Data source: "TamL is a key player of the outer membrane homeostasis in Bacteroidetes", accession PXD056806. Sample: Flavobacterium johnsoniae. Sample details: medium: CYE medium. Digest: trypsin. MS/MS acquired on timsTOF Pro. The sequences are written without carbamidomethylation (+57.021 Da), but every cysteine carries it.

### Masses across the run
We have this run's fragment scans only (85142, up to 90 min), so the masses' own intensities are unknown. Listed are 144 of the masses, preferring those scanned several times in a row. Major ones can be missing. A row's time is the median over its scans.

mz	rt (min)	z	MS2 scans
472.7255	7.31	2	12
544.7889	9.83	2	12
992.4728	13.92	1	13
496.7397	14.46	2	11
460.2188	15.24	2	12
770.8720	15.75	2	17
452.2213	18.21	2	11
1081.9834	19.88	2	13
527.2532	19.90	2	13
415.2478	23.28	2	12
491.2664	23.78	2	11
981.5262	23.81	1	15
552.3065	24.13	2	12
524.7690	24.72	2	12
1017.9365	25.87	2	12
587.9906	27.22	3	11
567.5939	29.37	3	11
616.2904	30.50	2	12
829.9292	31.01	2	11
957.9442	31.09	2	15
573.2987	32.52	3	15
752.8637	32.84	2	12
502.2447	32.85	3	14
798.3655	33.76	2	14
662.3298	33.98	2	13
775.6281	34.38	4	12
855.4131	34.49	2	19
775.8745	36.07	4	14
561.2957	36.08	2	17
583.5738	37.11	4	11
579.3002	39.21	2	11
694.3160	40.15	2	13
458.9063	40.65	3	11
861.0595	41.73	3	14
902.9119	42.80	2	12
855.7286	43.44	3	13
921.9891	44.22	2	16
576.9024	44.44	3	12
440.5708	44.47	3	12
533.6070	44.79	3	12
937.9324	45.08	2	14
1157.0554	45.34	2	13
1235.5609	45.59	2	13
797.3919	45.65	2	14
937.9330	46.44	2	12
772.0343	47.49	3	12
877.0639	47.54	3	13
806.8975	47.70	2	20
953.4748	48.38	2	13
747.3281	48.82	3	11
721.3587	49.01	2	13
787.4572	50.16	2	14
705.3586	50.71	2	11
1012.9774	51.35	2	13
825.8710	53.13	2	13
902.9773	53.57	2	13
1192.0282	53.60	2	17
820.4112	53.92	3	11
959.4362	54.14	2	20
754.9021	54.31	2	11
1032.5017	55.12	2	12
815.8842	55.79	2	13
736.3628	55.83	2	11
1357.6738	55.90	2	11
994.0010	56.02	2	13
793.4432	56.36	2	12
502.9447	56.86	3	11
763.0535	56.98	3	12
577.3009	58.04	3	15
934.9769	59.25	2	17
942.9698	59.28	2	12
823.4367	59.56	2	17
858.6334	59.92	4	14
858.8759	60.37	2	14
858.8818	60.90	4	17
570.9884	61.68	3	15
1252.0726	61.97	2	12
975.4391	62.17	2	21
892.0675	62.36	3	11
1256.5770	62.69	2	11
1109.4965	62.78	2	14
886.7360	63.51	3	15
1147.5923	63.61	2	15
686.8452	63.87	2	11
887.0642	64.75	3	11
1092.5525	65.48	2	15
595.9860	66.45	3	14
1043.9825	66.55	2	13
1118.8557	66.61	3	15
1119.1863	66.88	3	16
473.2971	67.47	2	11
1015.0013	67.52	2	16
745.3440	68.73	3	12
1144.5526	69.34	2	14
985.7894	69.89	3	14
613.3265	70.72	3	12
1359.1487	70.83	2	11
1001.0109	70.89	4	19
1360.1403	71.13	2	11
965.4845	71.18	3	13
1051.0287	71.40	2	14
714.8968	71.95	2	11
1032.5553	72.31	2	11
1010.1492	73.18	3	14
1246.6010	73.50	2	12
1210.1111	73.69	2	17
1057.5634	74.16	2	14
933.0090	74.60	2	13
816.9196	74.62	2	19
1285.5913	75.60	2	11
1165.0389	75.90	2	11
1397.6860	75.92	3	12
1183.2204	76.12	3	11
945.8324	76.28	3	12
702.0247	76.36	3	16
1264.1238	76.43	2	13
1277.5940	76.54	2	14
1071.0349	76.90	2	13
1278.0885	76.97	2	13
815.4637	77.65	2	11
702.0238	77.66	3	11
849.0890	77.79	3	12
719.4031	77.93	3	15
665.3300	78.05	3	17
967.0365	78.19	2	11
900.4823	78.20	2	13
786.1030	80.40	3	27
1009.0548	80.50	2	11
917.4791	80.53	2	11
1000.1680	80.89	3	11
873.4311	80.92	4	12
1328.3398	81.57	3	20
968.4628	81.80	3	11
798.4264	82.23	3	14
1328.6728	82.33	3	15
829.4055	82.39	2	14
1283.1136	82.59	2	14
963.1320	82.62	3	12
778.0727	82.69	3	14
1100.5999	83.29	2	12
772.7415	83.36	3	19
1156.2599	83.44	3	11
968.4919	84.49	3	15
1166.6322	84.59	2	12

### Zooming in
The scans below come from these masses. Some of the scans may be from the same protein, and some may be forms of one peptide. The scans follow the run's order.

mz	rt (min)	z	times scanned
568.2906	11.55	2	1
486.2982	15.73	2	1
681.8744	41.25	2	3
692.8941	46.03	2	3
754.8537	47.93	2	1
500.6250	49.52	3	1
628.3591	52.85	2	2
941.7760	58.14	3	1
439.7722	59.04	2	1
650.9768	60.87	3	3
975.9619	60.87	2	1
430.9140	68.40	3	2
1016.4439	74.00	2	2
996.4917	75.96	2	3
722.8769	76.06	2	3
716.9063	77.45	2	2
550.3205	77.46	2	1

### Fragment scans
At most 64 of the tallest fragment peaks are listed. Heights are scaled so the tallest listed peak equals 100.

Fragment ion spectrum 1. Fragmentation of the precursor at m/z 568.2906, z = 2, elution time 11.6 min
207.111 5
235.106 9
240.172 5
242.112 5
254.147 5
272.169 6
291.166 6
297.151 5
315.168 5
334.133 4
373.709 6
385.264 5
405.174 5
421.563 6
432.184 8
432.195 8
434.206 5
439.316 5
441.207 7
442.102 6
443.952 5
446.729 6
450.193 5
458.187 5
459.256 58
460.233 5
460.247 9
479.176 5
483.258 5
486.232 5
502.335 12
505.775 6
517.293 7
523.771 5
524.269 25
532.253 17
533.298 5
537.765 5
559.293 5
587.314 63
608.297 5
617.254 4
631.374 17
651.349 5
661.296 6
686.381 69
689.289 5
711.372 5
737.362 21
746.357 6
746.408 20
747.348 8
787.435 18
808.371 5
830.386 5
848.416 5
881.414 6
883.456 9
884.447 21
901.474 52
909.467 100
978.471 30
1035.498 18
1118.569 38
Assignment: AYNTVQPASGK
Assignment confidence: near certain
Source protein: Transcription termination factor Rho (rho, A0A1M5IP70)
Interpreted peaks: a2 at 207.111 | b2 at 235.106 | y3 at 291.166 | NTV internal at 315.168 | b4-H2O at 432.184 | b4 at 450.193 | y5 at 459.256 | y10-H2O²⁺ at 523.771 | y6 at 587.314 | y7 at 686.381 | y8 at 787.435 | y9-H2O at 883.456 | y9-NH3 at 884.447 | y9 at 901.474

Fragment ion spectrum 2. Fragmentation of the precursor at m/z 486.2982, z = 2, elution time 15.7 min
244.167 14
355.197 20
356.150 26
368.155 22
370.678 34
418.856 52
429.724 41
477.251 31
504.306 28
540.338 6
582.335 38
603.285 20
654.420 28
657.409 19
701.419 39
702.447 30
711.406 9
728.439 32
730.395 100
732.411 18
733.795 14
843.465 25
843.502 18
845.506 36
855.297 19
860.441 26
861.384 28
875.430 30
Assignment: KLSTQGIPK
Assignment confidence: very likely
Source protein: Lipoprotein (Fjoh_4478, A5FBE8)
Interpreted peaks: y2 at 244.167 | b7-NH3 at 711.406 | b7 at 728.439 | y7 at 730.395 | y8 at 843.502

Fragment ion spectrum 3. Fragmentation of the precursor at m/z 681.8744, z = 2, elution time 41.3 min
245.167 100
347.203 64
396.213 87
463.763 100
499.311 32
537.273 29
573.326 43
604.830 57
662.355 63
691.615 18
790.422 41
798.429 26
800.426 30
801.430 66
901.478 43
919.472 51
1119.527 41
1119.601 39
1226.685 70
Assignment: FAFAKPQEVTPK
Assignment confidence: near certain
Source protein: Glycosyltransferase, catalytic subunit of cellulose synthase and poly-beta-1,6-N-acetylglucosamine synthase (SAMN05444388_103204, A0A1M7DM90)
Interpreted peaks: y8²⁺ at 463.763 | y5 at 573.326 | b6 at 662.355 | b7 at 790.422 | y7 at 798.429 | b8 at 919.472 | b10 at 1119.601

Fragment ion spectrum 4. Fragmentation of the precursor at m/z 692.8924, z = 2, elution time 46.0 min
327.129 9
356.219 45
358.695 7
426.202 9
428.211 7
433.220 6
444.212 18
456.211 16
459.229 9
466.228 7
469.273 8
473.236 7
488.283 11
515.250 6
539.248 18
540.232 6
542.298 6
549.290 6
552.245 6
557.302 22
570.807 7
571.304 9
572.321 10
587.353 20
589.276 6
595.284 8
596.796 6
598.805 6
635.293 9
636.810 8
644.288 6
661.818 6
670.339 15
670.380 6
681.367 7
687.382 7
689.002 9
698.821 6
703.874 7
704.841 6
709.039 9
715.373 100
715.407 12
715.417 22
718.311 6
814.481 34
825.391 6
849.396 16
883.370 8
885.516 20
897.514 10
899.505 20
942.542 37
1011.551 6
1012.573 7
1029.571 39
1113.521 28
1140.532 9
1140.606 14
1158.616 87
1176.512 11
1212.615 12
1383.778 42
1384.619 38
Assignment: LIESGAVQVNNLK
Assignment confidence: near certain
Source protein: Tyrosine--tRNA ligase (Fjoh_3386, A5FEG7)
Interpreted peaks: b3 at 356.219 | y4 at 488.283 | y11-H2O²⁺ at 570.807 | y11-H2O²⁺ M+1 at 571.304 | y5 at 587.353 | b7 at 670.380 | y6 at 715.407 | y7 at 814.481 | y8 at 885.516 | b9 at 897.514 | y9 at 942.542 | b10 at 1011.551 | y10 at 1029.571 | y11-H2O at 1140.606 | y11 at 1158.616

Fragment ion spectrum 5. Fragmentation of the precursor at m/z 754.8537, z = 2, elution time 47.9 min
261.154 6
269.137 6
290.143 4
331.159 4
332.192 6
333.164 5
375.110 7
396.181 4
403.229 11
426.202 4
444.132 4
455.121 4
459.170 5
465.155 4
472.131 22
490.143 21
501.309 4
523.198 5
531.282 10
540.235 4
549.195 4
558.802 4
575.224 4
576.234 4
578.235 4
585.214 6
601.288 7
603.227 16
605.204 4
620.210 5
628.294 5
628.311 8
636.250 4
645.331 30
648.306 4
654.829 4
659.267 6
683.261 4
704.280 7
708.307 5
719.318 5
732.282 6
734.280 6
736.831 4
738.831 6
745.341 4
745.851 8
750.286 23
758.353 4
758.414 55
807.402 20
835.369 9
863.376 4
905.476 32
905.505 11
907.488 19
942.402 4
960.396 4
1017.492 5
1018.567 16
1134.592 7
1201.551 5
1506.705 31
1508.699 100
Assignment: SGDDDLFINQAANK via the M+1 peak
Assignment confidence: very likely
Source protein: Glycosyltransferase, catalytic subunit of cellulose synthase and poly-beta-1,6-N-acetylglucosamine synthase (SAMN05444388_103204, A0A1M7DM90)
Interpreted peaks: y2 at 261.154 | y3 at 332.192 | b4 at 375.110 | y4 at 403.229 | DDDL internal at 459.170 | b5-H2O at 472.131 | b5 at 490.143 | y5 at 531.282 | b6-H2O at 585.214 | b6 at 603.227 | y6-NH3 at 628.311 | y6 at 645.331 | b7-H2O at 732.282 | p-H2O²⁺ at 745.341 | p-NH3²⁺ at 745.851 | b7 at 750.286 | y7 at 758.414 | b8 at 863.376 | y8 at 905.476 | b9-NH3 at 960.396 | y9 at 1018.567

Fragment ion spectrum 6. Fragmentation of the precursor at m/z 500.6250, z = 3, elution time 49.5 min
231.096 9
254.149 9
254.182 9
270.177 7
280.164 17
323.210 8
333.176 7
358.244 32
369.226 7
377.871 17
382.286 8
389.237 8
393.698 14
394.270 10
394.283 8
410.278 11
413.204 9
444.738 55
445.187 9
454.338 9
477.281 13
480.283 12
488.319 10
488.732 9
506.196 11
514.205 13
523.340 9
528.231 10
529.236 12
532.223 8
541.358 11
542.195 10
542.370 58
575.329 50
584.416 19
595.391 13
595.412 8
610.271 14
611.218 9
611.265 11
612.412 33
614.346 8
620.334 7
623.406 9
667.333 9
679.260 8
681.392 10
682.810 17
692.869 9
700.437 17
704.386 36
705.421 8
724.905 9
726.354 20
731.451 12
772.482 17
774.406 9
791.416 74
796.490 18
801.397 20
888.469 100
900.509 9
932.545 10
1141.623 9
Assignment: KVILSAPSEVDTIK
Assignment confidence: very likely
Source protein: Glyceraldehyde 3-phosphate dehydrogenase (SAMN05444388_103213, A0A1M5KU26)
Interpreted peaks: PSEV internal at 413.204 | y8²⁺ at 444.738 | b4 at 454.338 | PSEVD internal at 528.231 | y5 at 575.329 | a6 at 584.416 | b6-NH3 at 595.391 | b6 at 612.412 | y6 at 704.386 | y7 at 791.416 | b8 at 796.490 | y8 at 888.469 | y11-H2O at 1141.623

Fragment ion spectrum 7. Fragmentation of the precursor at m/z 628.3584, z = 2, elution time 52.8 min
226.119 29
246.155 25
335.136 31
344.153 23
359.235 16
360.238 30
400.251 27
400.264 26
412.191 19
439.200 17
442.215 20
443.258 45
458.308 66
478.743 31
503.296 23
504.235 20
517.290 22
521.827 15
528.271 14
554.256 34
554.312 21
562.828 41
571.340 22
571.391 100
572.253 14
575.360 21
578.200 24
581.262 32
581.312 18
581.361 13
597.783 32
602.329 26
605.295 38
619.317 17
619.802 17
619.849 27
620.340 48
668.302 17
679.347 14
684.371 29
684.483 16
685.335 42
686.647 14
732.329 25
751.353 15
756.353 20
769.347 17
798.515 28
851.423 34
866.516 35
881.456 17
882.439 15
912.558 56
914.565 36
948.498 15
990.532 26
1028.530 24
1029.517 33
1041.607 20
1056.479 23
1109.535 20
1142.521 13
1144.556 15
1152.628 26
Assignment: NTQNNLIVLAR
Assignment confidence: near certain
Source protein: Lipoprotein (Fjoh_4478, A5FBE8)
Interpreted peaks: y2 at 246.155 | b3 at 344.153 | y3 at 359.235 | y4 at 458.308 | y10-NH3²⁺ at 562.828 | y10²⁺ at 571.340 | y5 at 571.391 | b5 at 572.253 | p-NH3²⁺ at 619.849 | b6-NH3 at 668.302 | y6 at 684.483 | b6 at 685.335 | y7 at 798.515 | y8 at 912.558

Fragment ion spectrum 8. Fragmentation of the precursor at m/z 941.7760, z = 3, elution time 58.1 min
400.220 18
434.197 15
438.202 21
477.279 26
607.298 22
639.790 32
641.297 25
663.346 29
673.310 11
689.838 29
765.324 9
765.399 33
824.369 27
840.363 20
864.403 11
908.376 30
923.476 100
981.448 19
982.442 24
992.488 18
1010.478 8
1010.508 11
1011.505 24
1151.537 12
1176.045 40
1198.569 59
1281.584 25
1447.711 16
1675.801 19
Assignment: SHNVVSNENPAEVTFTSSGTTGMITSR
Assignment confidence: very likely
Source protein: Acyl-protein synthetase, LuxE (SAMN05444388_11170, A0A1M5TCK5)
Interpreted peaks: NVVS internal at 400.220 | b8²⁺ at 434.197 | b4 at 438.202 | b12²⁺ at 639.790 | y7 at 765.399 | y17-H2O²⁺ at 864.403 | y9 at 923.476 | b9 at 981.448 | y10-H2O at 992.488 | y10 at 1010.508 | y12 at 1198.569 | b25²⁺ at 1281.584

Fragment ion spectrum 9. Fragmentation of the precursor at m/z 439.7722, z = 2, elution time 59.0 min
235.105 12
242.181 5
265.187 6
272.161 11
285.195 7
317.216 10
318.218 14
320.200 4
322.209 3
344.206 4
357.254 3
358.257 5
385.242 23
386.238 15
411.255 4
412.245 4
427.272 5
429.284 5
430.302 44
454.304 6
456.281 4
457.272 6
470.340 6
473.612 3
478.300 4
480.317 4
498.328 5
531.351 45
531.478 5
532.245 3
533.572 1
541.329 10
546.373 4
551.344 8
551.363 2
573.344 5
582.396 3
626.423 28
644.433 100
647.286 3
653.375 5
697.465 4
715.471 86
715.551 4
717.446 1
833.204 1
Assignment: YALTLGIK
Assignment confidence: near certain
Source protein: Glycosyltransferase, catalytic subunit of cellulose synthase and poly-beta-1,6-N-acetylglucosamine synthase (SAMN05444388_103204, A0A1M7DM90)
Interpreted peaks: b2 at 235.105 | TLG internal at 272.161 | y3 at 317.216 | a3 at 320.200 | LTLG internal at 385.242 | y4 at 430.302 | y5 at 531.351 | y6-H2O at 626.423 | y6 at 644.433 | y7-H2O at 697.465 | y7 at 715.471

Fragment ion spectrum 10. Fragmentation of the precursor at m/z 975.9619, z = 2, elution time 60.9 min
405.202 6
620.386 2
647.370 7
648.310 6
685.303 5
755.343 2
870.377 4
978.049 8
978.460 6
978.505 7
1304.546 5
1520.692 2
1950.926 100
Assignment: KEYLLFTDADCYPTSK
Assignment confidence: toss-up
Source protein: Glycosyltransferase, catalytic subunit of cellulose synthase and poly-beta-1,6-N-acetylglucosamine synthase (SAMN05444388_103204, A0A1M7DM90), if the peptide is right
Interpreted peaks: b5 at 647.370 | y6 at 755.343 | y7 at 870.377 | y11 at 1304.546 | p at 1950.926

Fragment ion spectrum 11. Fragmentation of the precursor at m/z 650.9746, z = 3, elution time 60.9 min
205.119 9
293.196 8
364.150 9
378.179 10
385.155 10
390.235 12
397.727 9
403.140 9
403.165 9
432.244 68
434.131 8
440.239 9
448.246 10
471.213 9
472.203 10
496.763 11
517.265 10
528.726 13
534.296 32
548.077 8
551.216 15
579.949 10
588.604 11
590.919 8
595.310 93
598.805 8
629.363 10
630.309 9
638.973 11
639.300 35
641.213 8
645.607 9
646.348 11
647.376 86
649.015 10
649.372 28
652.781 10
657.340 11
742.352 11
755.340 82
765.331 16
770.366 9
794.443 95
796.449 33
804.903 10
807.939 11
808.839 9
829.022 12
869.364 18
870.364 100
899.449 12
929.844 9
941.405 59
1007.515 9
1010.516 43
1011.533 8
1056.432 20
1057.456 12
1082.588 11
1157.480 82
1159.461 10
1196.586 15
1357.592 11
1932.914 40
Assignment: KEYLLFTDADCYPTSK
Assignment confidence: near certain
Source protein: Glycosyltransferase, catalytic subunit of cellulose synthase and poly-beta-1,6-N-acetylglucosamine synthase (SAMN05444388_103204, A0A1M7DM90)
Interpreted peaks: FTD internal at 364.150 | y6²⁺ at 378.179 | b6²⁺ at 397.727 | y4 at 432.244 | b7²⁺ at 448.246 | y8²⁺ at 471.213 | b8-H2O²⁺ at 496.763 | b4-NH3 at 517.265 | y9²⁺ at 528.726 | b4 at 534.296 | y5 at 595.310 | b10²⁺ at 598.805 | b5-H2O at 629.363 | b5 at 647.376 | y11²⁺ at 652.781 | y6 at 755.340 | b6 at 794.443 | y7 at 870.364 | y8 at 941.405 | b8 at 1010.516 | y9 at 1056.432 | y10 at 1157.480 | b10 at 1196.586

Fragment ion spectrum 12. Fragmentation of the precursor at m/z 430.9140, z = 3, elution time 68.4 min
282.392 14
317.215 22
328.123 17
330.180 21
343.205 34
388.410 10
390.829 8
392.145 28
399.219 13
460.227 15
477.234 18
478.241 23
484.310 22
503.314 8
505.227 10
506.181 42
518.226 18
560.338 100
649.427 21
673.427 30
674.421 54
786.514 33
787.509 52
Assignment: EFDILIGDIKK
Assignment confidence: near certain
Source protein: Lipoprotein (Fjoh_4478, A5FBE8)
Interpreted peaks: b3 at 392.145 | a4 at 477.234 | y4 at 503.314 | b4 at 505.227 | y5 at 560.338 | y6 at 673.427 | y7 at 786.514

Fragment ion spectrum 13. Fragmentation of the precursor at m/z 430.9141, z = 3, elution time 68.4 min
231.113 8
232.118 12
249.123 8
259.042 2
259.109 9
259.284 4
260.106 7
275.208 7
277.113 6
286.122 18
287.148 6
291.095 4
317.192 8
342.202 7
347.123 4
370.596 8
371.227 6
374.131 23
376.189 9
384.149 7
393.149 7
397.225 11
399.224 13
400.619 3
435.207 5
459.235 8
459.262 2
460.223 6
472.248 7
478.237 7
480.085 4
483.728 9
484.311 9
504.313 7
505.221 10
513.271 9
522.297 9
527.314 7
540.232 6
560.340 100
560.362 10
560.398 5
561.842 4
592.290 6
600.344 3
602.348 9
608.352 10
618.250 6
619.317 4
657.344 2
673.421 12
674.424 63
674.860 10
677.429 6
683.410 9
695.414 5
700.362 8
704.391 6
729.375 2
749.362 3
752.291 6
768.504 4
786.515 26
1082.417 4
Same precursor as scan 12 and at about the same time. The peaks in common include scan 12's b4, y5, y6 and y7.
Assignment: EFDILIGDIKK
Assignment confidence: near certain
Source protein: Lipoprotein (Fjoh_4478, A5FBE8)
Interpreted peaks: a2 at 249.123 | b2-H2O at 259.109 | y2 at 275.208 | b2 at 277.113 | DIL internal at 342.202 | b3-H2O at 374.131 | LIGD internal at 399.224 | b4 at 505.221 | y5 at 560.340 | y6 at 673.421 | y7-H2O at 768.504 | y7 at 786.515

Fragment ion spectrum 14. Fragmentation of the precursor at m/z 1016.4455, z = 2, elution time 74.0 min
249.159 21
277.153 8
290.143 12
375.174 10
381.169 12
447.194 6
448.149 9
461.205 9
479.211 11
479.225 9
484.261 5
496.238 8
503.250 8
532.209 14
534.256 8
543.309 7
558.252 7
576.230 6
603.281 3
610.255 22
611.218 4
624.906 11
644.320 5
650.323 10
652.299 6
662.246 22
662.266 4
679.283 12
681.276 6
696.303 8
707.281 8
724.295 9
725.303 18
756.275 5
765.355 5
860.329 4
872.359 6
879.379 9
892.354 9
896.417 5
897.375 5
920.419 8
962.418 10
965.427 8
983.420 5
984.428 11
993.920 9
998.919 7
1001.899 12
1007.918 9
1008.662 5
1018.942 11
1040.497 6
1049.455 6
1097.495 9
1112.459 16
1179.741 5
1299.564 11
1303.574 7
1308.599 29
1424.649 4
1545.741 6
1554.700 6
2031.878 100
Assignment: YLSDMNPVESMDFVNDR
Assignment confidence: near certain
Source protein: Transcription termination factor Rho (rho, A0A1M5IP70)
Interpreted peaks: a2 at 249.159 | b2 at 277.153 | y2 at 290.143 | SDMN internal at 448.149 | b4-H2O at 461.205 | b4 at 479.211 | y4 at 503.250 | b5 at 610.255 | y5 at 650.323 | a6 at 696.303 | b6 at 724.295 | y6 at 765.355 | b8 at 920.419 | y8-H2O at 965.427 | y8 at 983.420 | p-NH3²⁺ at 1007.918 | b9 at 1049.455 | y9 at 1112.459 | y11 at 1308.599 | p at 2031.878

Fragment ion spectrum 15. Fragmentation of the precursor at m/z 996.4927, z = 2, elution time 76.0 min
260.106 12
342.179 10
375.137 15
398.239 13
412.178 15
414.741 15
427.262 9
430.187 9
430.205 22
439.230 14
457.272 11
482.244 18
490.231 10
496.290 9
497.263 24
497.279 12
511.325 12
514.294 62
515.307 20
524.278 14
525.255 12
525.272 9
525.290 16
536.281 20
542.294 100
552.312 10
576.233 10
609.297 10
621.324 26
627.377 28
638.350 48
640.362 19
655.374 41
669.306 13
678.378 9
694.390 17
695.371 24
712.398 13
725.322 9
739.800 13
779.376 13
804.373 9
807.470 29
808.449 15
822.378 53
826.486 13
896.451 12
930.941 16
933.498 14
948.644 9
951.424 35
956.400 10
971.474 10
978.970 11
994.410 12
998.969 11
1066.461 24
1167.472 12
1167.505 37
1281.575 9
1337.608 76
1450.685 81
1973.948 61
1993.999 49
Assignment: SLNNIIGLTDEPNEMFGK
Assignment confidence: near certain
Source protein: Tyrosine--tRNA ligase (Fjoh_3386, A5FEG7)
Interpreted peaks: LNN internal at 342.179 | NIIG internal at 398.239 | b4-NH3 at 412.178 | y4 at 482.244 | b5-H2O at 524.278 | b5-NH3 at 525.272 | b5 at 542.294 | b6-NH3 at 638.350 | b6 at 655.374 | y12²⁺ at 669.306 | b7-H2O at 694.390 | b7-NH3 at 695.371 | b7 at 712.398 | y6 at 725.322 | y7-H2O at 804.373 | b8-H2O at 807.470 | b8-NH3 at 808.449 | y7 at 822.378 | y8 at 951.424 | y9 at 1066.461 | y10 at 1167.505 | y12 at 1337.608 | y13 at 1450.685

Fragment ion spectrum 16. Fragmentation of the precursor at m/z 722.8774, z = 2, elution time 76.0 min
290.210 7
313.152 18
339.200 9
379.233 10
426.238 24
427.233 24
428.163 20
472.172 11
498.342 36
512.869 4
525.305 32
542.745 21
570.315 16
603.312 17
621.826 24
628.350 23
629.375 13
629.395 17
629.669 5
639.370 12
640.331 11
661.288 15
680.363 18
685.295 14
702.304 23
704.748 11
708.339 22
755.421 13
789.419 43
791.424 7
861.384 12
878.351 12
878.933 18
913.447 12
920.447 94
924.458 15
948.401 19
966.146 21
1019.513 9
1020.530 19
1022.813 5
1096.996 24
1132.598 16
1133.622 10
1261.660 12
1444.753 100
Assignment: SPQIVMCMPLLR
Assignment confidence: near certain
Source protein: Tyrosine--tRNA ligase (Fjoh_3386, A5FEG7)
Interpreted peaks: b3 at 313.152 | b4 at 426.238 | y4 at 498.342 | b5 at 525.305 | y5 at 629.375 | y6 at 789.419 | y7 at 920.447 | y8 at 1019.513 | y9 at 1132.598 | p at 1444.753

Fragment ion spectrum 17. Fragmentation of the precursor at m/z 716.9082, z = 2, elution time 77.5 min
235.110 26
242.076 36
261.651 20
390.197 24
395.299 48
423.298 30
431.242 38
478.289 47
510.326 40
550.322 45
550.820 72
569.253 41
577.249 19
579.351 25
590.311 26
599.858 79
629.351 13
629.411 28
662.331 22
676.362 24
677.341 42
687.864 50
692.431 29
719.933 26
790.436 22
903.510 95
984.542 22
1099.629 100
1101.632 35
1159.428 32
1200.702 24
Assignment: SFVPVLISSLENK
Assignment confidence: near certain
Source protein: Tyrosine--tRNA ligase (Fjoh_3386, A5FEG7)
Interpreted peaks: b2 at 235.110 | y3 at 390.197 | PVLI internal at 423.298 | PVLIS internal at 510.326 | y10²⁺ at 550.322 | y5 at 590.311 | y11²⁺ at 599.858 | y6 at 677.341 | y7 at 790.436 | y8 at 903.510 | y10 at 1099.629

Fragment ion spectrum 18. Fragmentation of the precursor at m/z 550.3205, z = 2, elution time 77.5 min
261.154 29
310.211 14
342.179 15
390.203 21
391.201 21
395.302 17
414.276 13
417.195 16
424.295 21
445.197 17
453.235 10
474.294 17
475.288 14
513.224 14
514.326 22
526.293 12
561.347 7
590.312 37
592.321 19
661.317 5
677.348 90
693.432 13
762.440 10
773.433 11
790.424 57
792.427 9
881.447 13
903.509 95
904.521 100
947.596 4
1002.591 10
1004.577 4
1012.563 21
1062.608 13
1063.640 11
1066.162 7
Compared with scan 17, the neutral mass is about 333.18 Da lighter. The peaks in common include that scan's y3, y5, y6, y7 and y8.
Assignment: PVLISSLENK
Assignment confidence: near certain
Source protein: Tyrosine--tRNA ligase (Fjoh_3386, A5FEG7)
Interpreted peaks: y2 at 261.154 | b3 at 310.211 | y3 at 390.203 | SSLE internal at 417.195 | y5 at 590.312 | y6 at 677.348 | y7 at 790.424 | y8 at 903.509 | y9 at 1002.591

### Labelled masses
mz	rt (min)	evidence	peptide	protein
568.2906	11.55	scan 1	AYNTVQPASGK	rho
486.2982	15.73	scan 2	KLSTQGIPK	Lipoprotein (A5FBE8)
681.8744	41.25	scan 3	FAFAKPQEVTPK	Glycosyltransferase, catalytic subunit of cellulose synthase and poly-beta-1,6-N-acetylglucosamine synthase (A0A1M7DM90)
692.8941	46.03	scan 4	LIESGAVQVNNLK	Tyrosine--tRNA ligase (A5FEG7)
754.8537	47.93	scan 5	SGDDDLFINQAANK via the M+1 peak	Glycosyltransferase, catalytic subunit of cellulose synthase and poly-beta-1,6-N-acetylglucosamine synthase (A0A1M7DM90)
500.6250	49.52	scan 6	KVILSAPSEVDTIK	Glyceraldehyde 3-phosphate dehydrogenase (A0A1M5KU26)
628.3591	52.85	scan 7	NTQNNLIVLAR	Lipoprotein (A5FBE8)
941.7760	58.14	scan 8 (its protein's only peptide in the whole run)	SHNVVSNENPAEVTFTSSGTTGMITSR	Acyl-protein synthetase, LuxE (A0A1M5TCK5) (rests on one peptide)
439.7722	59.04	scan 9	YALTLGIK	Glycosyltransferase, catalytic subunit of cellulose synthase and poly-beta-1,6-N-acetylglucosamine synthase (A0A1M7DM90)
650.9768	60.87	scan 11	KEYLLFTDADCYPTSK	Glycosyltransferase, catalytic subunit of cellulose synthase and poly-beta-1,6-N-acetylglucosamine synthase (A0A1M7DM90)
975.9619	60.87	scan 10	KEYLLFTDADCYPTSK (uncertain)	Glycosyltransferase, catalytic subunit of cellulose synthase and poly-beta-1,6-N-acetylglucosamine synthase (A0A1M7DM90), if the peptide is right
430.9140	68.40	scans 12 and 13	EFDILIGDIKK	Lipoprotein (A5FBE8)
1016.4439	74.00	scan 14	YLSDMNPVESMDFVNDR	rho
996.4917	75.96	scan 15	SLNNIIGLTDEPNEMFGK	Tyrosine--tRNA ligase (A5FEG7)
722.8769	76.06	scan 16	SPQIVMCMPLLR	Tyrosine--tRNA ligase (A5FEG7)
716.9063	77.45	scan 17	SFVPVLISSLENK	Tyrosine--tRNA ligase (A5FEG7)
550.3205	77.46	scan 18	PVLISSLENK	Tyrosine--tRNA ligase (A5FEG7)

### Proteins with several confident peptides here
- Scans 1 and 14: 2 peptides of Transcription termination factor Rho (rho, A0A1M5IP70). These scans cover residues 457-467 and 570-586 of its 602 residues.
- Scans 2, 7, 12 and 13: 3 peptides of Lipoprotein (Fjoh_4478, A5FBE8). These scans cover residues 74-92 and 134-144 of its 173 residues.
- Scans 3, 5, 9 and 11: 4 peptides of Glycosyltransferase, catalytic subunit of cellulose synthase and poly-beta-1,6-N-acetylglucosamine synthase (SAMN05444388_103204, A0A1M7DM90). These scans cover residues 27-38, 114-121, 125-140 and 224-237 of its 368 residues. Scan 10 may belong here too.
- Scans 4, 15, 16, 17 and 18: 5 peptides of Tyrosine--tRNA ligase (Fjoh_3386, A5FEG7). These scans cover residues 208-219, 230-247, 324-336 and 361-373 of its 400 residues.